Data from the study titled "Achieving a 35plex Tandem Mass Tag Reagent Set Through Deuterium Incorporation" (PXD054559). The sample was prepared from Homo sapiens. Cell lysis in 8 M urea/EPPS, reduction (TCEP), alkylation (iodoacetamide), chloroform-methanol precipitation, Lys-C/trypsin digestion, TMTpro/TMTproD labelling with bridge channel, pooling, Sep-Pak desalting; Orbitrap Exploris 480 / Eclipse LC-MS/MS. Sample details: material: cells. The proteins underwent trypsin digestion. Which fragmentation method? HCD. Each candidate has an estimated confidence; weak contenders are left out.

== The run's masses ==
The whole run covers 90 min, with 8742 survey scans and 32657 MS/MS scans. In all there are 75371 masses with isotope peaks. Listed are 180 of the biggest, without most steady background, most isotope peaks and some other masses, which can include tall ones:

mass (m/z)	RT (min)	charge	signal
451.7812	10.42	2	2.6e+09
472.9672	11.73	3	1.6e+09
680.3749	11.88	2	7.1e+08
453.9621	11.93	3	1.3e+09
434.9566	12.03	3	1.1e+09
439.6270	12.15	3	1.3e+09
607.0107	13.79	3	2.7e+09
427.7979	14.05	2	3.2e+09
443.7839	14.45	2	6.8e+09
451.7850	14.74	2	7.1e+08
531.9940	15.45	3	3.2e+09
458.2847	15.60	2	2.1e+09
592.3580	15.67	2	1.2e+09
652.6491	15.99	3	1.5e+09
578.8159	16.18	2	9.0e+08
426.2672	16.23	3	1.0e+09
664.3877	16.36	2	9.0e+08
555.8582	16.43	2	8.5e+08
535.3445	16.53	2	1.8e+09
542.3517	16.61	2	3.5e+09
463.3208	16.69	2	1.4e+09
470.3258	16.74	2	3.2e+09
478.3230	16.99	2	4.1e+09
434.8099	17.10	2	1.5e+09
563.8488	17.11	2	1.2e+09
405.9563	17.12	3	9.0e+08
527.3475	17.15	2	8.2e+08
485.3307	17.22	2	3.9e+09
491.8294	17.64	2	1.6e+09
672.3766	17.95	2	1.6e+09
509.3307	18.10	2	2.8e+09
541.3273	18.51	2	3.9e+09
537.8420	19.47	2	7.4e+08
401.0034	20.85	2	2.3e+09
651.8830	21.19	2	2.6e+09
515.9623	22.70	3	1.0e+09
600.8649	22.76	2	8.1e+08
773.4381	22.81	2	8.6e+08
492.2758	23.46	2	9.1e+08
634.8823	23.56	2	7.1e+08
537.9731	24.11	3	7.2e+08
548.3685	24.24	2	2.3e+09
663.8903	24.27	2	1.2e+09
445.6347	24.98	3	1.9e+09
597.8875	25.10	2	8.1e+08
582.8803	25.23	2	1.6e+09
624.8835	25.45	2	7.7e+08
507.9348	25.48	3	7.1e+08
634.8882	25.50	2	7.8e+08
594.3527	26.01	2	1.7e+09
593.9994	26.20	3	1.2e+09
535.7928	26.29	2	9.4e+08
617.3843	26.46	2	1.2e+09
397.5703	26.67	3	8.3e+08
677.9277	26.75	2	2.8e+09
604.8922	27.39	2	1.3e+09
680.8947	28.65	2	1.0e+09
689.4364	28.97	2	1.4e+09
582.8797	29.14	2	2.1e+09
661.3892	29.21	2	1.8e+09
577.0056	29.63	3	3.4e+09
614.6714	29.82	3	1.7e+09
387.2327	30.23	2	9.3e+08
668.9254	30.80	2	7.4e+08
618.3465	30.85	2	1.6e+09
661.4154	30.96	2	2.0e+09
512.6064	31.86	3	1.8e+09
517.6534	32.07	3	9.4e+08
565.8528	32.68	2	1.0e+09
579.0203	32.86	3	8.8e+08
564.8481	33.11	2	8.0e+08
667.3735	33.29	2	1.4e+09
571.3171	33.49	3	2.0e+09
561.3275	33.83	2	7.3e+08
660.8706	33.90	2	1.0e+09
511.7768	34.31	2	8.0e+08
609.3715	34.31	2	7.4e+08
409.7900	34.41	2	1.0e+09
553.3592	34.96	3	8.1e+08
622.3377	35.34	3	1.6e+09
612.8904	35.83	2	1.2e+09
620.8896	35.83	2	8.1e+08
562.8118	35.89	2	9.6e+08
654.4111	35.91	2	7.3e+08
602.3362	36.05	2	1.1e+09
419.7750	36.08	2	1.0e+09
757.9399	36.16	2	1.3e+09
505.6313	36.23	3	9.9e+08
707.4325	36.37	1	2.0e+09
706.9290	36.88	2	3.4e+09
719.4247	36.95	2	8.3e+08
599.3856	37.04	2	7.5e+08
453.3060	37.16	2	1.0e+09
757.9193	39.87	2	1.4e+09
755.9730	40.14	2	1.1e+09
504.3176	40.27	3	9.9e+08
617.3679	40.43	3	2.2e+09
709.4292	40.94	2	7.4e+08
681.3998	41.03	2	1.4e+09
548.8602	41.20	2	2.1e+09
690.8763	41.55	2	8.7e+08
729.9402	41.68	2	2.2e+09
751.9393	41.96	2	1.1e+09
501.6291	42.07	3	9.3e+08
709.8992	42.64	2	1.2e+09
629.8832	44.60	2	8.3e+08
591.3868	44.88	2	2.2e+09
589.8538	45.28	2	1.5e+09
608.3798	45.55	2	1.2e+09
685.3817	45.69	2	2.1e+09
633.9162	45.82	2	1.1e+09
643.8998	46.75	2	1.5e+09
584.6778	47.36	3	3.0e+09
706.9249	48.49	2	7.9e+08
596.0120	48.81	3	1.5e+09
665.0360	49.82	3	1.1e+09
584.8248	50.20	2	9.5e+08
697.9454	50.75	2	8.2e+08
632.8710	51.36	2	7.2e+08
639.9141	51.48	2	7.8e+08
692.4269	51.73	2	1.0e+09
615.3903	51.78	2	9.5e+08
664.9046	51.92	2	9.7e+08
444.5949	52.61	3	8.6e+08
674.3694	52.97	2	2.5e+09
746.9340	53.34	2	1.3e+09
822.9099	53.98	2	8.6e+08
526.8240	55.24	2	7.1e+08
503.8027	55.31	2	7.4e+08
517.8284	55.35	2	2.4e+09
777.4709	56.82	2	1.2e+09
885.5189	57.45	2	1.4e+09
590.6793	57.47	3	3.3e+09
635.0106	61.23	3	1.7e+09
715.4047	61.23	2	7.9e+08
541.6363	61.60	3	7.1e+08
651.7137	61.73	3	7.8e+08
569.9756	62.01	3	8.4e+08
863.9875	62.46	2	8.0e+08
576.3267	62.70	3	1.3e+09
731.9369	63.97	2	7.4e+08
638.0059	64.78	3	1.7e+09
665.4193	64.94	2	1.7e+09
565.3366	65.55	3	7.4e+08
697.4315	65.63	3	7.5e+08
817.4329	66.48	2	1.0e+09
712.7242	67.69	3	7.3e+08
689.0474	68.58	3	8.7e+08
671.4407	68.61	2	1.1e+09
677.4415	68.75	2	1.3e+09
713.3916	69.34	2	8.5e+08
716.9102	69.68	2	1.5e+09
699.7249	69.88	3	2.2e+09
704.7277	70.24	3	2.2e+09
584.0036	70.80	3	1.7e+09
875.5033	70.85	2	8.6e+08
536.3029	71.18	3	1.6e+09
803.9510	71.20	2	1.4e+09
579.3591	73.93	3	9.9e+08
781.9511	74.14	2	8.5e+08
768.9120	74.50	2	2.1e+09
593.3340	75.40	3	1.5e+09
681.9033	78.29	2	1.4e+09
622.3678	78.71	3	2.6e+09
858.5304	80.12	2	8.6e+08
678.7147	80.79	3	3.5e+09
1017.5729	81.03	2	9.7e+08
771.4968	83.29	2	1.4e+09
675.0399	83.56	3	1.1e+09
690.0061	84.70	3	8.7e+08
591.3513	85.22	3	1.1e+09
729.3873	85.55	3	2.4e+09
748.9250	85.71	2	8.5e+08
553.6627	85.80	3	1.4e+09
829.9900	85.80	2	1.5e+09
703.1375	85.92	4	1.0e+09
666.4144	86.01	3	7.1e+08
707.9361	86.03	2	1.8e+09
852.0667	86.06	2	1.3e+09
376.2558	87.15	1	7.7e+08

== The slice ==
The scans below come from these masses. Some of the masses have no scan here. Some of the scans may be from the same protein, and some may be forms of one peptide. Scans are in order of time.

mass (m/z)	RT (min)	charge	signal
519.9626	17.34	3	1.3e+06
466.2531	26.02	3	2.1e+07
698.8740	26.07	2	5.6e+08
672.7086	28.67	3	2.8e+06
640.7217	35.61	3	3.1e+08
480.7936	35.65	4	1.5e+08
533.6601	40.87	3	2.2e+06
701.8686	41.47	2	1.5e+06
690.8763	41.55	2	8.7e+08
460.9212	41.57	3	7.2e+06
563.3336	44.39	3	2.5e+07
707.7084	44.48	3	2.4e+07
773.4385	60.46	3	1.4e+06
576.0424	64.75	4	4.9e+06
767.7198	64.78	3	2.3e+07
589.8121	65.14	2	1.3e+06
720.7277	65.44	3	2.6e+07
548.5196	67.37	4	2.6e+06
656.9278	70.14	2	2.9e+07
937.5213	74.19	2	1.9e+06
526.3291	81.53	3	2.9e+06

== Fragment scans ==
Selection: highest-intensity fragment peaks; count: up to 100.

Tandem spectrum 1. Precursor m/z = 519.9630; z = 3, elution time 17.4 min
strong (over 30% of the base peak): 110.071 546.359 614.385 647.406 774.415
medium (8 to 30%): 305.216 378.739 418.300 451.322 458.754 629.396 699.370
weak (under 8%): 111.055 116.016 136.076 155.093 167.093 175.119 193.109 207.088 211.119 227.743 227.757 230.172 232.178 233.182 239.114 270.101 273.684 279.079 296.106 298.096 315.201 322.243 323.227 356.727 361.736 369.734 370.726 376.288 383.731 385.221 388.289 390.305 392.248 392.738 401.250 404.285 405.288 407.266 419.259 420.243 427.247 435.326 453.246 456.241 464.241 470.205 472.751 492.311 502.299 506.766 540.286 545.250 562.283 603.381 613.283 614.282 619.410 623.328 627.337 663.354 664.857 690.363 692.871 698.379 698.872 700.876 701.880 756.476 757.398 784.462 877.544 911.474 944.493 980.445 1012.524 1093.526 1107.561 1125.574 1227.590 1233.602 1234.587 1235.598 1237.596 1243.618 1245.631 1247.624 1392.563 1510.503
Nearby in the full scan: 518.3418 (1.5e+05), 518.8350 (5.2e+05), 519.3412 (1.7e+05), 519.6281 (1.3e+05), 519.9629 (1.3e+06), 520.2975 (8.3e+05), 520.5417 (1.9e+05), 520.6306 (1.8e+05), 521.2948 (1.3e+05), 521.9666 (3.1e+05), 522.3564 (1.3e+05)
Call: (+304.21)-LQTHC(+57.02)YK(+304.21) - 0.99
Fragment matches:
| m/z | ion |
|---|---|
| 110.07 | imm(H) |
| 647.41 | b3 |
| 774.42 | y3 |
| 614.39 | y2 |
| 546.36 | b2 |
| 451.32 | y1 |
| 418.30 | b1 |
| 629.40 | b3-H2O |
| 305.22 | cleaved tag |
| 619.41 | a3 |
| 392.74 | b4²⁺ |
| 472.75 | b5²⁺ |
| 911.47 | y4 |
| 211.12 | TH-CO internal |
| 756.48 | a4 |
| 456.24 | y4²⁺ |
| 390.31 | a1 |
| 298.10 | HC(+57.02) internal |
| 784.46 | b4 |
| 239.11 | TH internal |
| 1012.52 | y5 |
| 136.08 | imm(Y) |
| 562.28 | y6-NH3²⁺ |
| 506.77 | y5²⁺ |
| 944.49 | b5 |
| 270.10 | HC(+57.02)-CO internal |
| 383.73 | b4-H2O²⁺ |
| 1107.56 | b6 |
| 464.24 | b5-NH3²⁺ |

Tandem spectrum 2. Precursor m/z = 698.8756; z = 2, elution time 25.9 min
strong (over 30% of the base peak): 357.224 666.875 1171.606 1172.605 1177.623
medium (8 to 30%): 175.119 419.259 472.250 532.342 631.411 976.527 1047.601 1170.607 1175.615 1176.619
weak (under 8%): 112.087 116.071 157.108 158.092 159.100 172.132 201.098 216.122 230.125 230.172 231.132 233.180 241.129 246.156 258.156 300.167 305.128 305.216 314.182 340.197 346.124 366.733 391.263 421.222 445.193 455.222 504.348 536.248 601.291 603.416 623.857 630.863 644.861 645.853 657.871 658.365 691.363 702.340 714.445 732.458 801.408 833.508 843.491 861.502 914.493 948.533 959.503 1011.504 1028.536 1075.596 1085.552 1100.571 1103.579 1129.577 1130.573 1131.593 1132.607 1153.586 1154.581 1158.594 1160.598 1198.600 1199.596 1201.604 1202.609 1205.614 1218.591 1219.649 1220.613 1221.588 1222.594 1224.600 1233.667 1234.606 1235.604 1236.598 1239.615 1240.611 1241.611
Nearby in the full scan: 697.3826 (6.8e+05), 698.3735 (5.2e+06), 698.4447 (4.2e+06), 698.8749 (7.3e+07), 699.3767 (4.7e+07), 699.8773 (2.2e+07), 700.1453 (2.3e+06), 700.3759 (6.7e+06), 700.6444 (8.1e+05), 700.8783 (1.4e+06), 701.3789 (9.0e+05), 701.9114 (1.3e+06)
Call: (+304.21)-NLVTEDVM(+15.99)R - 0.99
Fragment matches:
| m/z | ion |
|---|---|
| 666.88 | p-CH4SO²⁺ |
| 357.22 | y3-CH4SO |
| 976.53 | b6 |
| 175.12 | y1 |
| 631.41 | b3 |
| 532.34 | b2 |
| 419.26 | b1 |
| 1047.60 | a7 |
| 472.25 | y4-CH4SO |
| 421.22 | y3 |
| 801.41 | y7-CH4SO |
| 914.49 | y8-CH4SO |
| 702.34 | y6-CH4SO |
| 861.50 | b5 |
| 732.46 | b4 |
| 346.12 | TED internal |
| 504.35 | a2 |
| 1075.60 | b7 |
| 158.09 | y1-NH3 |
| 258.16 | y2-CH4SO |
| 948.53 | a6 |
| 112.09 | imm(R-NH3) |
| 603.42 | a3 |
| 305.13 | y2-NH3 |
| 305.22 | cleaved tag |
| 1205.61 | b8-NH3 |
| 601.29 | y5-CH4SO |
| 445.19 | VTED internal |
| 391.26 | a1 |
| 157.11 | y1-H2O |
| 536.25 | y4 |
| 833.51 | a5 |
| 714.45 | b4-H2O |
| 843.49 | b5-H2O |
| 959.50 | b6-NH3 |

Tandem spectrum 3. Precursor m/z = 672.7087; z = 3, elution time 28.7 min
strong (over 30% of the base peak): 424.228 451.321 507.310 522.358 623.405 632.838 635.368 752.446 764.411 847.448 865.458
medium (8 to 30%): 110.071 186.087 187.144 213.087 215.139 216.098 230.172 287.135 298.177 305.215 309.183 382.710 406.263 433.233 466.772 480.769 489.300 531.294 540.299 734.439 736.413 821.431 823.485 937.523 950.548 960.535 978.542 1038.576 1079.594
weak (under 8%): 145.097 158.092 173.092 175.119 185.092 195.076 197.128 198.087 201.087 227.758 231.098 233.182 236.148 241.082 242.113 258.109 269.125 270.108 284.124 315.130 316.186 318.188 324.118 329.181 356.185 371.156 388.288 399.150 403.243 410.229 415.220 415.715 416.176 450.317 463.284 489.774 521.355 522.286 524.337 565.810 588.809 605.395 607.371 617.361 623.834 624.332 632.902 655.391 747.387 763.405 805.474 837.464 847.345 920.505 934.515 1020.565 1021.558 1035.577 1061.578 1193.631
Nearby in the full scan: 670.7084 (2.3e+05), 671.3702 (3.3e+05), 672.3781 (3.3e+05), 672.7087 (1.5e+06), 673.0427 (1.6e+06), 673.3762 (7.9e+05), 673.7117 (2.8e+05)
Call: (+304.21)-TTQETITNAETAK(+304.21) - 0.99
Fragment matches:
| m/z | ion |
|---|---|
| 865.46 | b5 |
| 451.32 | y1 |
| 623.41 | y3 |
| 764.41 | b4 |
| 522.36 | y2 |
| 847.45 | b5-H2O |
| 635.37 | b3 |
| 752.45 | y4 |
| 507.31 | b2 |
| 978.54 | b6 |
| 823.49 | y5 |
| 216.10 | TN internal |
| 406.26 | b1 |
| 734.44 | y4-H2O |
| 960.54 | b6-H2O |
| 213.09 | ET-H2O internal |
| 186.09 | NA internal |
| 287.14 | TNA internal |
| 215.14 | TI internal |
| 305.22 | cleaved tag |
| 489.30 | b2-H2O |
| 1038.58 | y7 |
| 1079.59 | b7 |
| 736.41 | a4 |
| 298.18 | TIT-H2O internal |
| 937.52 | y6 |
| 950.55 | a6 |
| 187.14 | TI-CO internal |
| 1061.58 | b7-H2O |
| 197.13 | TI-H2O internal |
| 837.46 | a5 |
| 607.37 | a3 |
| 158.09 | NA-CO internal |
| 201.09 | AE internal |
| 1021.56 | y7-NH3 |
| 605.40 | y3-H2O |
| 315.13 | NAE internal |
| 231.10 | ET internal |
| 1193.63 | b8 |
| 316.19 | TIT internal |
| 920.51 | y6-NH3 |
| 747.39 | b4-NH3 |
| 269.13 | TNA-H2O internal |
| 258.11 | QE internal |
| 805.47 | y5-H2O |
| 1020.57 | y7-H2O |
| 416.18 | TNAE internal |
| 173.09 | TA internal |
| 145.10 | TA-CO internal |
| 617.36 | b3-H2O |
| 198.09 | TN-H2O internal |
| 329.18 | ITN internal |
| 403.24 | y5-H2O²⁺ |

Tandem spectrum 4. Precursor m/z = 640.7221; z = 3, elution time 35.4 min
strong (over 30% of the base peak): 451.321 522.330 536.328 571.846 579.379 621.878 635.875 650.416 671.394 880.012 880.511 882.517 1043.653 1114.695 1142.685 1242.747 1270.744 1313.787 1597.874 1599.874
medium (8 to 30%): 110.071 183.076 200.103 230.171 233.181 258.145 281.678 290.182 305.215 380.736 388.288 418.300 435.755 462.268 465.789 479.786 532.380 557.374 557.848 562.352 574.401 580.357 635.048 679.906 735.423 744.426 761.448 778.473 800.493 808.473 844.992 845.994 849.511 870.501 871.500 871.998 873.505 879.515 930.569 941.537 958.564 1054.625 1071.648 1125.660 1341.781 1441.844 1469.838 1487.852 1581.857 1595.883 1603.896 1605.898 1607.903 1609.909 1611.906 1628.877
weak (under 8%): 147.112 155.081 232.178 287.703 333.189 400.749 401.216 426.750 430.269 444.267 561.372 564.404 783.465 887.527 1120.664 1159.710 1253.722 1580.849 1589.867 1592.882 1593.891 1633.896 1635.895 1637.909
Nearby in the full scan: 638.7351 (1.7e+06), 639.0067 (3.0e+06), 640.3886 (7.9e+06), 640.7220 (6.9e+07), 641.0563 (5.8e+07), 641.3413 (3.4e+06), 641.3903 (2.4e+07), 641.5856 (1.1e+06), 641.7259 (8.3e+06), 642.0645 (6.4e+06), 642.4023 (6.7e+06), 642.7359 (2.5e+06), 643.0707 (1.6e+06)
Call: (+304.21)-LRPESALAQAQK(+304.21) - 0.99
Fragment matches:
| m/z | ion |
|---|---|
| 635.88 | b9²⁺ |
| 451.32 | y1 |
| 650.42 | y3 |
| 571.85 | b8²⁺ |
| 1142.69 | b8 |
| 536.33 | b7²⁺ |
| 579.38 | y2 |
| 1313.79 | a10 |
| 1114.70 | a8 |
| 671.39 | b10²⁺ |
| 1270.74 | b9 |
| 1043.65 | a7 |
| 1242.75 | a9 |
| 1071.65 | b7 |
| 562.35 | y2-NH3 |
| 941.54 | b6-NH3 |
| 479.79 | b6²⁺ |
| 958.56 | b6 |
| 1441.84 | a11 |
| 557.37 | b2-NH3 |
| 778.47 | y4 |
| 849.51 | y5 |
| 1469.84 | b11 |
| 1341.78 | b10 |
| 200.10 | AQ internal |
| 635.05 | p-NH3³⁺ |
| 305.22 | cleaved tag |
| 761.45 | y4-NH3 |
| 735.42 | b11²⁺ |
| 930.57 | a6 |
| 800.49 | b4 |
| 574.40 | b2 |
| 1054.63 | b7-NH3 |
| 435.76 | b5-NH3²⁺ |
| 870.50 | b5-NH3 |
| 418.30 | b1 |
| 281.68 | y2-NH3²⁺ |
| 1125.66 | b8-NH3 |
| 1253.72 | b9-NH3 |
| 400.75 | b4²⁺ |
| 887.53 | b5 |
| 561.37 | y2-H2O |
| 783.47 | b4-NH3 |
| 287.70 | b2²⁺ |
| 1120.66 | y8 |
| 444.27 | b5²⁺ |

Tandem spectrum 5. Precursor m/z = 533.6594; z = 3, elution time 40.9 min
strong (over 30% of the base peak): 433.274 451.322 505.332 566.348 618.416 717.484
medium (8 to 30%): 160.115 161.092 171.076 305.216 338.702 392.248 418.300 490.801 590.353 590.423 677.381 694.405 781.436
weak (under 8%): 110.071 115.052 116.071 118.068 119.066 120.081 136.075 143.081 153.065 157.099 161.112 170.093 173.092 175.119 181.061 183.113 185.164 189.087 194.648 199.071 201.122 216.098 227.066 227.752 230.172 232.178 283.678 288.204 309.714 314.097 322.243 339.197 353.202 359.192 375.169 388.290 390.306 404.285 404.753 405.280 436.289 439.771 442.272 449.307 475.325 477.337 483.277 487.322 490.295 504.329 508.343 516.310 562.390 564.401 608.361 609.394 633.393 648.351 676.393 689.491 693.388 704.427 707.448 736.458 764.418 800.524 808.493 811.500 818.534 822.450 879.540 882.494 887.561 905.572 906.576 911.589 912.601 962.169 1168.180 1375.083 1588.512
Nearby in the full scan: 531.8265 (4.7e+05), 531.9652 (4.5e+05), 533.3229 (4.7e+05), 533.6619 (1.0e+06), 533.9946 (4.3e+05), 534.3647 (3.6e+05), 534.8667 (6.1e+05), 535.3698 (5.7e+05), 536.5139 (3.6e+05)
Call: (+304.21)-SILVTSQDK(+304.21) - 0.99
Fragment matches:
| m/z | ion |
|---|---|
| 618.42 | b3 |
| 505.33 | b2 |
| 451.32 | y1 |
| 566.35 | y2 |
| 717.48 | b4 |
| 392.25 | b1 |
| 677.38 | y3-NH3 |
| 305.22 | cleaved tag |
| 781.44 | y4 |
| 338.70 | y3-H2O²⁺ |
| 590.42 | a3 |
| 694.41 | y3 |
| 161.09 | TS-CO internal |
| 171.08 | TS-H2O internal |
| 487.32 | b2-H2O |
| 216.10 | SQ internal |
| 477.34 | a2 |
| 183.11 | VT-H2O internal |
| 800.52 | b5-H2O |
| 818.53 | b5 |
| 189.09 | TS internal |
| 882.49 | y5 |
| 201.12 | VT internal |
| 689.49 | a4 |
| 764.42 | y4-NH3 |
| 676.39 | y3-H2O |
| 283.68 | y2²⁺ |
| 905.57 | b6 |
| 887.56 | b6-H2O |
| 339.20 | y3-NH3²⁺ |

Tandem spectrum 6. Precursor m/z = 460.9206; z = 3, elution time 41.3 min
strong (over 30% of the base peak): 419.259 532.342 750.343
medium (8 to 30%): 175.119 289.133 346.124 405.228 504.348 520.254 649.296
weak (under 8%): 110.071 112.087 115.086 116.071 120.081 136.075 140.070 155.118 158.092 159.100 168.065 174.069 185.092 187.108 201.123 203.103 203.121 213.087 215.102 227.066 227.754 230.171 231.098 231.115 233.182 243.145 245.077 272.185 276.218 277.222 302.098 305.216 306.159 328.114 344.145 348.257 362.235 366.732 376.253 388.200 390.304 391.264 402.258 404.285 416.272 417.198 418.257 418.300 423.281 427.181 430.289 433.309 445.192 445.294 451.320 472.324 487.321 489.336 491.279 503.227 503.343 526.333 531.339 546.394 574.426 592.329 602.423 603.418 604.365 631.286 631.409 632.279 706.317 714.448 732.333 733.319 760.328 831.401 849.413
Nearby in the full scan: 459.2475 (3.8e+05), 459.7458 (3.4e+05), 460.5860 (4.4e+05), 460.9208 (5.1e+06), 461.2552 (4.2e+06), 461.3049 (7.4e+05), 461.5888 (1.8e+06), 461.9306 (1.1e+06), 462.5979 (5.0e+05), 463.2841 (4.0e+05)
Against scan 2, this peptide measures about 16.00 Da lighter. Shared peaks include scan 2's b1, b2, b3 and y1. Shifted by that mass: that scan's y3 to 405.23, y4 to 520.25.
Call: (+304.21)-NLVTEDVMR - 0.99
Fragment matches:
| m/z | ion |
|---|---|
| 419.26 | b1 |
| 532.34 | b2 |
| 750.34 | y6 |
| 504.35 | a2 |
| 405.23 | y3 |
| 175.12 | y1 |
| 520.25 | y4 |
| 649.30 | y5 |
| 346.12 | TED internal |
| 289.13 | y2-NH3 |
| 391.26 | a1 |
| 306.16 | y2 |
| 305.22 | cleaved tag |
| 203.10 | TE-CO internal |
| 631.41 | b3 |
| 231.10 | TE internal |
| 158.09 | y1-NH3 |
| 631.29 | y5-H2O |
| 445.19 | VTED internal |
| 245.08 | ED internal |
| 187.11 | DV-CO internal |
| 203.12 | VM-CO internal |
| 732.33 | y6-H2O |
| 831.40 | y7-H2O |
| 388.20 | y3-NH3 |
| 112.09 | imm(R-NH3) |
| 849.41 | y7 |
| 215.10 | DV internal |
| 503.23 | y4-NH3 |
| 201.12 | VT internal |
| 603.42 | a3 |
| 714.45 | b4-H2O |
| 733.32 | y6-NH3 |
| 344.15 | EDV internal |
| 213.09 | TE-H2O internal |
| 227.07 | ED-H2O internal |
| 328.11 | TED-H2O internal |
| 231.12 | VM internal |

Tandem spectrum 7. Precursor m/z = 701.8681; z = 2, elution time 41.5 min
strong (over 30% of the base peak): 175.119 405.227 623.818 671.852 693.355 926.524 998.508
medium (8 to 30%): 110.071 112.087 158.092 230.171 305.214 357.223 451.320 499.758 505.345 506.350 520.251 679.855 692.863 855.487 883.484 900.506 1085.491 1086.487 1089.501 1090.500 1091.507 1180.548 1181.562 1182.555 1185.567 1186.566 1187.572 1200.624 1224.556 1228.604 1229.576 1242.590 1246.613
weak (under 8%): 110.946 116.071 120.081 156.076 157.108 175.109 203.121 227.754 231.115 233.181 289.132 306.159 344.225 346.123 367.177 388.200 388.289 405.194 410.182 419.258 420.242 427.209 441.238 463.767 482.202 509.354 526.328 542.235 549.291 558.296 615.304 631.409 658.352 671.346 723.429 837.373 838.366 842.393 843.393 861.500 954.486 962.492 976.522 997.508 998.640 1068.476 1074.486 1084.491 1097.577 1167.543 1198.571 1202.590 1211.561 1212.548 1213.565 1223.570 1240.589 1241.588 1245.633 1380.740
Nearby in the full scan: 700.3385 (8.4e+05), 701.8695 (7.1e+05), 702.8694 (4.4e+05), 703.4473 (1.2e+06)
Against scan 6, this peptide measures about 21.98 Da heavier. The peaks in common include scan 6's b1, b3, y1, y2, y3 and y4.
Call: (+304.21)-NLVTEDVMR with a sodium ion in place of a proton (+21.982 Da) (unlocalised) - 0.90
Fragment matches:
| m/z | ion |
|---|---|
| 998.51 | b6 |
| 175.12 | y1 |
| 405.23 | y3 |
| 693.36 | p-NH3²⁺ |
| 1200.62 | a8 |
| 692.86 | p-H2O²⁺ |
| 855.49 | a5 |
| 1228.60 | b8 |
| 112.09 | imm(R-NH3) |
| 158.09 | y1-NH3 |
| 520.25 | y4 |
| 883.48 | b5 |
| 305.21 | cleaved tag |
| 306.16 | y2 |
| 1097.58 | b7 |
| 289.13 | y2-NH3 |
| 419.26 | b1 |
| 157.11 | y1-H2O |
| 631.41 | b3 |
| 388.20 | y3-NH3 |

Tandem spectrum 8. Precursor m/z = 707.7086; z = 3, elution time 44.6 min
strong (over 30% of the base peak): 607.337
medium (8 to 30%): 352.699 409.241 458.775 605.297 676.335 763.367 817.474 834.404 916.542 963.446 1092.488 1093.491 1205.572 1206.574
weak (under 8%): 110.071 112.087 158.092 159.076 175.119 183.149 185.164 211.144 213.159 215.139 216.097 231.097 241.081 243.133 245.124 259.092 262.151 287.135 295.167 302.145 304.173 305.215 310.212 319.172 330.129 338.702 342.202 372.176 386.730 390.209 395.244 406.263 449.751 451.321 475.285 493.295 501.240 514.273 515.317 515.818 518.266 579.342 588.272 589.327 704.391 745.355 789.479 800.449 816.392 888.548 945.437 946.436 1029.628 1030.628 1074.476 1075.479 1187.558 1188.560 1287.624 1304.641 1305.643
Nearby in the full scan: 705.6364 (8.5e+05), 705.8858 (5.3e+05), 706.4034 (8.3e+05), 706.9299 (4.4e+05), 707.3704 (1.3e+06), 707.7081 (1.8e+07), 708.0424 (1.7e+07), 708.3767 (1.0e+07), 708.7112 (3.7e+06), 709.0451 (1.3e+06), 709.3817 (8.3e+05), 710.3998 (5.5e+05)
Call: (+304.21)-TSNPLVLEEASASQAGSR - 0.99
Fragment matches:
| m/z | ion |
|---|---|
| 607.34 | b3 |
| 817.47 | b5 |
| 763.37 | y8 |
| 834.40 | y9 |
| 605.30 | y6 |
| 963.45 | y10 |
| 916.54 | b6 |
| 1093.49 | y11 M+1 |
| 676.34 | y7 |
| 1092.49 | y11 |
| 1205.57 | y12 |
| 243.13 | LE internal |
| 175.12 | y1 |
| 390.21 | y4 |
| 183.15 | PL-CO internal |
| 789.48 | a5 |
| 319.17 | y3 |
| 215.14 | LE-CO internal |
| 518.27 | y5 |
| 406.26 | b1 |
| 493.30 | b2 |
| 704.39 | b4 |
| 1304.64 | y13 |
| 1075.48 | y11-H2O M+1 |
| 259.09 | EE internal |
| 372.18 | LEE internal |
| 185.16 | LV-CO internal |
| 579.34 | a3 |
| 945.44 | y10-H2O |
| 589.33 | b3-H2O |
| 1074.48 | y11-H2O |
| 213.16 | LV internal |
| 216.10 | SQ internal |
| 211.14 | PL internal |
| 158.09 | y1-NH3 |
| 1030.63 | b7 M+1 |
| 888.55 | a6 |
| 262.15 | y2 |
| 475.29 | b2-H2O |
| 241.08 | EE-H2O internal |
| 1029.63 | b7 |
| 159.08 | AS internal |
| 745.36 | y8-H2O |
| 302.15 | y3-NH3 |
| 501.24 | y5-NH3 |
| 816.39 | y9-H2O |
| 310.21 | PLV internal |
| 287.14 | ASQ internal |
| 588.27 | y6-NH3 |
| 112.09 | imm(R-NH3) |
| 330.13 | EEA internal |
| 245.12 | y2-NH3 |
| 342.20 | VLE internal |
| 1187.56 | y12-H2O |
| 231.10 | EE-CO internal |
| 305.22 | cleaved tag |
| 800.45 | b5-NH3 |
| 1287.62 | y13-NH3 |

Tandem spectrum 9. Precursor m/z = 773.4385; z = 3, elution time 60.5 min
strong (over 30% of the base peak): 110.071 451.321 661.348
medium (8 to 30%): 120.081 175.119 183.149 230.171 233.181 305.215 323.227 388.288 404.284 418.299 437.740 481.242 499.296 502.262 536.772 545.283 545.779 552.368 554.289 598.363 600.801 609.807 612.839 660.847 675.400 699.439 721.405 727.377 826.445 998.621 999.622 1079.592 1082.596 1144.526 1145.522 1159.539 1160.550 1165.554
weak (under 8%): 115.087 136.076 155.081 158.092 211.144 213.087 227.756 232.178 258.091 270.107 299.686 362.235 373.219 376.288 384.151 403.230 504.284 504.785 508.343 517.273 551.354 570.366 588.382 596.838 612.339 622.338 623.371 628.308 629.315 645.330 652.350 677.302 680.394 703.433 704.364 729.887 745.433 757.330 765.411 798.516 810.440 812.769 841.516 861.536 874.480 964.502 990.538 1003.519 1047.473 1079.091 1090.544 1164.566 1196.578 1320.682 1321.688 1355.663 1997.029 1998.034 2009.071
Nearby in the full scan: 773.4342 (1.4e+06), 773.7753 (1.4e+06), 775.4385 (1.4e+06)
Call: (+304.21)-VFEGNRPTN(+0.98)SIVFTK(+304.21) - 0.95
Fragment matches:
| m/z | ion |
|---|---|
| 661.35 | b9²⁺ M+1 |
| 451.32 | y1 |
| 660.85 | b9²⁺ |
| 305.22 | cleaved tag |
| 120.08 | imm(F) |
| 999.62 | y6 M+1 |
| 998.62 | y6 |
| 404.28 | b1 |
| 552.37 | y2 |
| 699.44 | y3 |
| 504.79 | b6²⁺ M+1 |
| 680.39 | b3 |
| 504.28 | b6²⁺ |
| 810.44 | b12²⁺ |
| 376.29 | a1 |
| 704.36 | b10²⁺ |
| 551.35 | b2 |
| 1320.68 | b9 |
| 990.54 | b6-NH3 |

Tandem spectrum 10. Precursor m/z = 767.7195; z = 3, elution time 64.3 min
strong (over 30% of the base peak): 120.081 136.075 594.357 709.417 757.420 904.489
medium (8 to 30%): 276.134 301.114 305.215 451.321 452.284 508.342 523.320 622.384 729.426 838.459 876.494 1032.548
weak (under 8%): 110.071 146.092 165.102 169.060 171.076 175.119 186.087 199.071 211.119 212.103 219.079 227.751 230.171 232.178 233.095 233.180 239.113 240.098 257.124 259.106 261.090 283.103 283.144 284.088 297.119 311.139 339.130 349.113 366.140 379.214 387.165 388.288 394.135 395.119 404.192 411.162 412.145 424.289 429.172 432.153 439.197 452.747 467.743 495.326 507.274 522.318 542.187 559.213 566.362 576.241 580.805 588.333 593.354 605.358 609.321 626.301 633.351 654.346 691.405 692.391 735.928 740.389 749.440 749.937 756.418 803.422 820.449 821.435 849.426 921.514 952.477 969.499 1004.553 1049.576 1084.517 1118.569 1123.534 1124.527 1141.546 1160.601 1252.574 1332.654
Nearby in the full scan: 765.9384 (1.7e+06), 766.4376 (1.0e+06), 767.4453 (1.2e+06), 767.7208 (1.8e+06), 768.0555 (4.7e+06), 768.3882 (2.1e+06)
Call: (+304.21)-FAAYFQQGDMESNGK(+304.21) - 0.99
Fragment matches:
| m/z | ion |
|---|---|
| 757.42 | b4 |
| 594.36 | b3 |
| 120.08 | imm(F) |
| 709.42 | y4 |
| 904.49 | b5 |
| 136.08 | imm(Y) |
| 508.34 | y2 |
| 523.32 | b2 |
| 622.38 | y3 |
| 1032.55 | b6 |
| 729.43 | a4 |
| 452.28 | b1 |
| 451.32 | y1 |
| 276.13 | FQ internal |
| 838.46 | y5 |
| 301.11 | QGD internal |
| 305.22 | cleaved tag |
| 876.49 | a5 |
| 692.39 | y4-NH3 |
| 1141.55 | y8 |
| 969.50 | y6 |
| 566.36 | a3 |
| 605.36 | y3-NH3 |
| 261.09 | ME internal |
| 820.45 | y5-H2O |
| 424.29 | a1 |
| 257.12 | QQ internal |
| 821.44 | y5-NH3 |
| 1332.65 | b9 |
| 283.14 | YF-CO internal |
| 186.09 | QG internal |
| 1004.55 | a6 |
| 233.10 | ME-CO internal |
| 1084.52 | y7 |
| 429.17 | QQGD internal |
| 1160.60 | b7 |
| 1124.53 | y8-NH3 |
| 691.41 | y4-H2O |
| 404.19 | FQQ internal |
| 311.14 | YF internal |
| 952.48 | y6-NH3 |
| 1252.57 | y9-NH3 |
| 495.33 | a2 |
| 432.15 | QGDM internal |
| 439.20 | YFQ internal |
| 1123.53 | y8-H2O |
| 626.30 | y9-H2O²⁺ |

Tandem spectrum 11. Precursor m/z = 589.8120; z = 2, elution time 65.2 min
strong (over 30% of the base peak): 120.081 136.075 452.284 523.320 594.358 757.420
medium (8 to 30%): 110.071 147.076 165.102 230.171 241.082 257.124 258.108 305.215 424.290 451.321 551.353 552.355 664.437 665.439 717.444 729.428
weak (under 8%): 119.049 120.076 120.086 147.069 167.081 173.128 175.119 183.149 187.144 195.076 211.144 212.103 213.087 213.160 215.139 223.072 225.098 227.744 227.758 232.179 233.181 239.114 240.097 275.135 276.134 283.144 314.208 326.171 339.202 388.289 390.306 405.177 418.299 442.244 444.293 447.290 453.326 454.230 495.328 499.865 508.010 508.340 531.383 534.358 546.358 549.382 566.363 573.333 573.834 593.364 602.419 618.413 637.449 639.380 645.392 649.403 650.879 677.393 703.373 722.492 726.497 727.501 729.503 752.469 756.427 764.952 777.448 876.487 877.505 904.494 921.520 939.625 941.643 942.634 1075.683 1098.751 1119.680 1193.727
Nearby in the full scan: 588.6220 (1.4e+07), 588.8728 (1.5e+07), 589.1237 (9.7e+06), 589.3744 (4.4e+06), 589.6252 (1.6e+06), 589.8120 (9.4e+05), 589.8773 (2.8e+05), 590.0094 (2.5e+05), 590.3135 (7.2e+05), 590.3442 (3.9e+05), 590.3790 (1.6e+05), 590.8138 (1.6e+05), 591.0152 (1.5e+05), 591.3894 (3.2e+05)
Relative to scan 10, this peptide measures about 1122.53 Da lighter. The peaks in common include that scan's b1, b2, b3, b4 and b5.
Call: (+304.21)-FAAYFQQ - 0.95
Fragment matches:
| m/z | ion |
|---|---|
| 120.08 | imm(F) |
| 594.36 | b3 |
| 757.42 | b4 |
| 136.08 | imm(Y) |
| 452.28 | b1 |
| 523.32 | b2 |
| 147.08 | y1 |
| 257.12 | y2-H2O |
| 729.43 | a4 |
| 258.11 | y2-NH3 |
| 305.22 | cleaved tag |
| 424.29 | a1 |
| 566.36 | a3 |
| 276.13 | FQ internal |
| 904.49 | b5 |
| 495.33 | a2 |
| 275.14 | y2 |
| 405.18 | y3-NH3 |

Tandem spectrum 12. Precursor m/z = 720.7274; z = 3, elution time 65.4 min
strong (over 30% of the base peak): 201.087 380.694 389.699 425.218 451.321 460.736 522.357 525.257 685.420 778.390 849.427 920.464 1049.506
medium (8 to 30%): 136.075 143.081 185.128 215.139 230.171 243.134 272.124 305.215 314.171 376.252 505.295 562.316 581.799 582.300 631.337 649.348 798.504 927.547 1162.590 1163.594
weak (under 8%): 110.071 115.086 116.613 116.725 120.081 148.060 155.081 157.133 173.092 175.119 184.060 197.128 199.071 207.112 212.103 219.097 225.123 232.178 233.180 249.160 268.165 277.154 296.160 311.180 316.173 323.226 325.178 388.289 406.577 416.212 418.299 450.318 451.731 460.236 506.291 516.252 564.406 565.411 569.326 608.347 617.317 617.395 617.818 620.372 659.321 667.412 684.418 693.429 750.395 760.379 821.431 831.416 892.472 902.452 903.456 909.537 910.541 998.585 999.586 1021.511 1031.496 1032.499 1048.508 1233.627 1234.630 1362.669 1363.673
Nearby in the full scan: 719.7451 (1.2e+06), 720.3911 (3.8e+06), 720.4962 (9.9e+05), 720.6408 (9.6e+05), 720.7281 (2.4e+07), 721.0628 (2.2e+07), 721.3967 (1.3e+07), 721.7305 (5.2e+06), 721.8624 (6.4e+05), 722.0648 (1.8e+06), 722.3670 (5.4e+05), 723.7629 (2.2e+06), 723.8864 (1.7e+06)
Call: (+304.21)-AEGSEAAELAEIYAK(+304.21) - 0.99
Fragment matches:
| m/z | ion |
|---|---|
| 685.42 | y3 |
| 522.36 | y2 |
| 1049.51 | b8 |
| 451.32 | y1 |
| 778.39 | b5 |
| 849.43 | b6 |
| 201.09 | EA internal |
| 920.46 | b7 |
| 798.50 | y4 |
| 136.08 | imm(Y) |
| 649.35 | b4 |
| 314.17 | AEL internal |
| 562.32 | b3 |
| 272.12 | EAA internal |
| 631.34 | b4-H2O |
| 927.55 | y5 |
| 185.13 | LA internal |
| 505.30 | b2 |
| 376.25 | b1 |
| 305.22 | cleaved tag |
| 215.14 | EL-CO internal |
| 1163.59 | b9 M+1 |
| 143.08 | AA internal |
| 1162.59 | b9 |
| 243.13 | EL internal |
| 760.38 | b5-H2O |
| 999.59 | y6 M+1 |
| 998.59 | y6 |
| 157.13 | LA-CO internal |
| 1363.67 | b11 M+1 |
| 1021.51 | a8 |
| 173.09 | EA-CO internal |
| 1234.63 | b10 M+1 |
| 249.16 | IY-CO internal |
| 1362.67 | b11 |
| 750.40 | a5 |
| 831.42 | b6-H2O |
| 115.09 | AA-CO internal |
| 1233.63 | b10 |
| 821.43 | a6 |
| 296.16 | AEL-H2O internal |
| 667.41 | y3-H2O |
| 903.46 | b7-H2O M+1 |
| 1032.50 | b8-H2O M+1 |
| 902.45 | b7-H2O |
| 910.54 | y5-H2O M+1 |
| 909.54 | y5-H2O |
| 1031.50 | b8-H2O |
| 892.47 | a7 |
| 277.15 | IY internal |
| 225.12 | EL-H2O internal |

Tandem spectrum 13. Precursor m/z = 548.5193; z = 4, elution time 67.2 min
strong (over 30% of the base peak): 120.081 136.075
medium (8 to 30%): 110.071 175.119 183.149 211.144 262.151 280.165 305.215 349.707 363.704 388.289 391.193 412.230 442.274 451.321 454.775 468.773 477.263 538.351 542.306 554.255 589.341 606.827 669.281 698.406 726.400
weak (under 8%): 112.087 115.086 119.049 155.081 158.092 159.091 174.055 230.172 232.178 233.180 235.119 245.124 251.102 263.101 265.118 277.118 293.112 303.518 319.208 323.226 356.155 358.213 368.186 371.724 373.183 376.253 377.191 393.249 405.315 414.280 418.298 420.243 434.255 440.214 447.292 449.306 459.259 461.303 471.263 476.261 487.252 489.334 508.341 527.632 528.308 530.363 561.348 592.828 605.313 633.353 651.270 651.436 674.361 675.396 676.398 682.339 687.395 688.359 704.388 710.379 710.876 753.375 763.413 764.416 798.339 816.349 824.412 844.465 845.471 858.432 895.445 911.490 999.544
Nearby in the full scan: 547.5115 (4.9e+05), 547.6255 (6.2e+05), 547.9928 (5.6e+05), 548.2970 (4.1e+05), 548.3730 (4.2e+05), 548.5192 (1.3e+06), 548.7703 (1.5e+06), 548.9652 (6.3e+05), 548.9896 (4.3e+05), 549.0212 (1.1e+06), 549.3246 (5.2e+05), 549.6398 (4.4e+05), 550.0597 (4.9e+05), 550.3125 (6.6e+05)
Call: (+304.21)-HFHPLFEYFDYESR - 0.99
Fragment matches:
| m/z | ion |
|---|---|
| 120.08 | imm(F) |
| 136.08 | imm(Y) |
| 363.70 | b3²⁺ |
| 669.28 | y5 |
| 726.40 | b3 |
| 606.83 | b7²⁺ |
| 554.26 | y4 |
| 110.07 | imm(H) |
| 262.15 | y2 |
| 468.77 | b5²⁺ |
| 589.34 | b2 |
| 412.23 | b4²⁺ |
| 305.22 | cleaved tag |
| 542.31 | b6²⁺ |
| 391.19 | y3 |
| 442.27 | b1 |
| 183.15 | PL-CO internal |
| 698.41 | a3 |
| 175.12 | y1 |
| 211.14 | PL internal |
| 816.35 | y6 |
| 245.12 | y2-NH3 |
| 487.25 | PLFE internal |
| 158.09 | y1-NH3 |
| 358.21 | PLF internal |
| 263.10 | FD internal |
| 414.28 | a1 |
| 373.18 | y3-H2O |
| 651.27 | y5-H2O |
| 277.12 | FE internal |
| 265.12 | EY-CO internal |
| 798.34 | y6-H2O |
| 561.35 | a2 |
| 112.09 | imm(R-NH3) |
| 688.36 | b8²⁺ |
| 235.12 | HP internal |
| 293.11 | EY internal |

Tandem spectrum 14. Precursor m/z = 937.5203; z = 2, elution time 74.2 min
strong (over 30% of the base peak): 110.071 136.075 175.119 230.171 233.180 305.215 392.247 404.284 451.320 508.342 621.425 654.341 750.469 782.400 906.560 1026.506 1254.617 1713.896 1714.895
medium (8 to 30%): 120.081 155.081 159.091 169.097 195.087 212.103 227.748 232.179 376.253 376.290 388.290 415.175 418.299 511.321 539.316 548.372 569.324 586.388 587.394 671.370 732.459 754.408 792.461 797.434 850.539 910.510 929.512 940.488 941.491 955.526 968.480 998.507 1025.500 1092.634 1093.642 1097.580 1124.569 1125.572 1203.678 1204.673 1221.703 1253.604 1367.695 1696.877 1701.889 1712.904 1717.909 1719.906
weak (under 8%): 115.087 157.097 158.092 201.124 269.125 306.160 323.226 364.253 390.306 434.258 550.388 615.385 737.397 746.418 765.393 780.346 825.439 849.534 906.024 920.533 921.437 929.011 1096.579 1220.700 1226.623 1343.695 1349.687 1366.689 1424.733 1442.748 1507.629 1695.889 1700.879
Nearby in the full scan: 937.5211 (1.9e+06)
Call: (+304.21)-SFDQWGVELGK(+304.21) - 0.99
Fragment matches:
| m/z | ion |
|---|---|
| 654.34 | b3 |
| 508.34 | y2 |
| 451.32 | y1 |
| 305.22 | cleaved tag |
| 782.40 | b4 |
| 621.43 | y3 |
| 750.47 | y4 |
| 906.56 | y6 |
| 392.25 | b1 |
| 1125.57 | b7 M+1 |
| 1025.50 | b6 |
| 968.48 | b5 |
| 120.08 | imm(F) |
| 1253.60 | b8 |
| 1124.57 | b7 |
| 539.32 | b2 |
| 754.41 | a4 |
| 929.51 | p-NH3²⁺ M+1 |
| 940.49 | a5 |
| 732.46 | y4-H2O |
| 1204.67 | y8-NH3 M+1 |
| 1092.63 | y7 |
| 511.32 | a2 |
| 1203.68 | y8-NH3 |
| 159.09 | imm(W) |
| 850.54 | y5 M+1 |
| 849.53 | y5 |
| 929.01 | p-NH3²⁺ |
| 1220.70 | y8 |
| 1366.69 | b9 |
| 1096.58 | a7 |
| 364.25 | a1 |

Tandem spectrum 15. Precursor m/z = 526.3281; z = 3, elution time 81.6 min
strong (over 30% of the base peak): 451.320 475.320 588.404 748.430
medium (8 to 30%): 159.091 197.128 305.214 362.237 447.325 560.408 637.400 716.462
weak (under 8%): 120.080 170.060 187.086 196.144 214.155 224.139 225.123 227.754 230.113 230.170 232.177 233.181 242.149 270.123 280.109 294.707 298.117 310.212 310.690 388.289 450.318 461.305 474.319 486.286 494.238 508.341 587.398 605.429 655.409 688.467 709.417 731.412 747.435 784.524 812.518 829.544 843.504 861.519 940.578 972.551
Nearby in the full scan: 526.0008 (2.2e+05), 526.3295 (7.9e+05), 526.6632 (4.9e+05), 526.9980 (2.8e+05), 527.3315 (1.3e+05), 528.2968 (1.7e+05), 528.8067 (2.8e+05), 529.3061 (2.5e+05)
Call: (+304.21)-GLLQLQ(-17.03)WK(+304.21) - 0.90
Fragment matches:
| m/z | ion |
|---|---|
| 475.32 | b2 |
| 588.40 | b3 |
| 748.43 | y3 |
| 451.32 | y1 |
| 362.24 | b1 |
| 447.33 | a2 |
| 716.46 | b4 |
| 159.09 | imm(W) |
| 197.13 | LQ(-17.03)-CO internal |
| 637.40 | y2 |
| 305.21 | cleaved tag |
| 560.41 | a3 |
| 843.50 | y4-H2O |
| 270.12 | Q(-17.03)W-CO internal |
| 972.55 | y5-NH3 |
| 310.69 | y2-NH3²⁺ |
| 225.12 | LQ(-17.03) internal |
| 861.52 | y4 |
| 812.52 | b5-NH3 |
| 298.12 | Q(-17.03)W internal |
| 688.47 | a4 |
| 214.16 | LQ-CO internal |
| 242.15 | LQ internal |
| 940.58 | b6 |
| 829.54 | b5 |

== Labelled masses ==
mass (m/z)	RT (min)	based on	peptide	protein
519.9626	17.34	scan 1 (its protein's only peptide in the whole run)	(+304.21)-LQTHC(+57.02)YK(+304.21)	NSMCE1 (rests on one peptide)
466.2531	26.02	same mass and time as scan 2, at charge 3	(+304.21)-NLVTEDVM(+15.99)R	GPI
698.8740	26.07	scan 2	(+304.21)-NLVTEDVM(+15.99)R	GPI
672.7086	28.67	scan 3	(+304.21)-TTQETITNAETAK(+304.21)	GPI
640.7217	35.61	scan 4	(+304.21)-LRPESALAQAQK(+304.21)	TOMM70
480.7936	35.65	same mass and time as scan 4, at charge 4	(+304.21)-LRPESALAQAQK(+304.21)	TOMM70
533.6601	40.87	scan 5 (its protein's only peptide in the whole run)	(+304.21)-SILVTSQDK(+304.21)	RALGDS (or a close relative) (rests on one peptide)
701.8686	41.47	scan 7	(+304.21)-NLVTEDVMR with a sodium ion in place of a proton (+21.982 Da); the site is not settled	GPI
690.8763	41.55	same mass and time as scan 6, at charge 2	(+304.21)-NLVTEDVMR	GPI
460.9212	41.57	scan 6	(+304.21)-NLVTEDVMR	GPI
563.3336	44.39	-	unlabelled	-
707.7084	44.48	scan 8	(+304.21)-TSNPLVLEEASASQAGSR	ABCF3
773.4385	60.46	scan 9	(+304.21)-VFEGNRPTN(+0.98)SIVFTK(+304.21)	GPI
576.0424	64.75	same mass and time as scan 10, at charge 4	(+304.21)-FAAYFQQGDMESNGK(+304.21)	GPI
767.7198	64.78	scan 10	(+304.21)-FAAYFQQGDMESNGK(+304.21)	GPI
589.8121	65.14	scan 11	(+304.21)-FAAYFQQ	GPI
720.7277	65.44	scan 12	(+304.21)-AEGSEAAELAEIYAK(+304.21)	ABCF3
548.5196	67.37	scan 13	(+304.21)-HFHPLFEYFDYESR	VPS35
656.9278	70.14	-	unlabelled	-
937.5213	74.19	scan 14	(+304.21)-SFDQWGVELGK(+304.21)	GPI
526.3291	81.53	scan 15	(+304.21)-GLLQLQ(-17.03)WK(+304.21)	TOMM70

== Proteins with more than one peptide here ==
- Scans 2, 3, 6, 7, 9, 10, 11 and 14: 6 peptides of Glucose-6-phosphate isomerase (GPI, P06744). These scans cover residues 58-66, 214-226, 348-362, 467-481 and 509-519 of its 558 residues.
- Scans 4 and 15: 2 peptides of Mitochondrial import receptor subunit TOM70 (TOMM70, O94826). These scans cover residues 430-441 and 517-524 of its 608 residues.
- Scans 8 and 12: 2 peptides of ATP-binding cassette sub-family F member 3 (ABCF3, Q9NUQ8). These scans cover residues 145-162 and 280-294 of its 709 residues.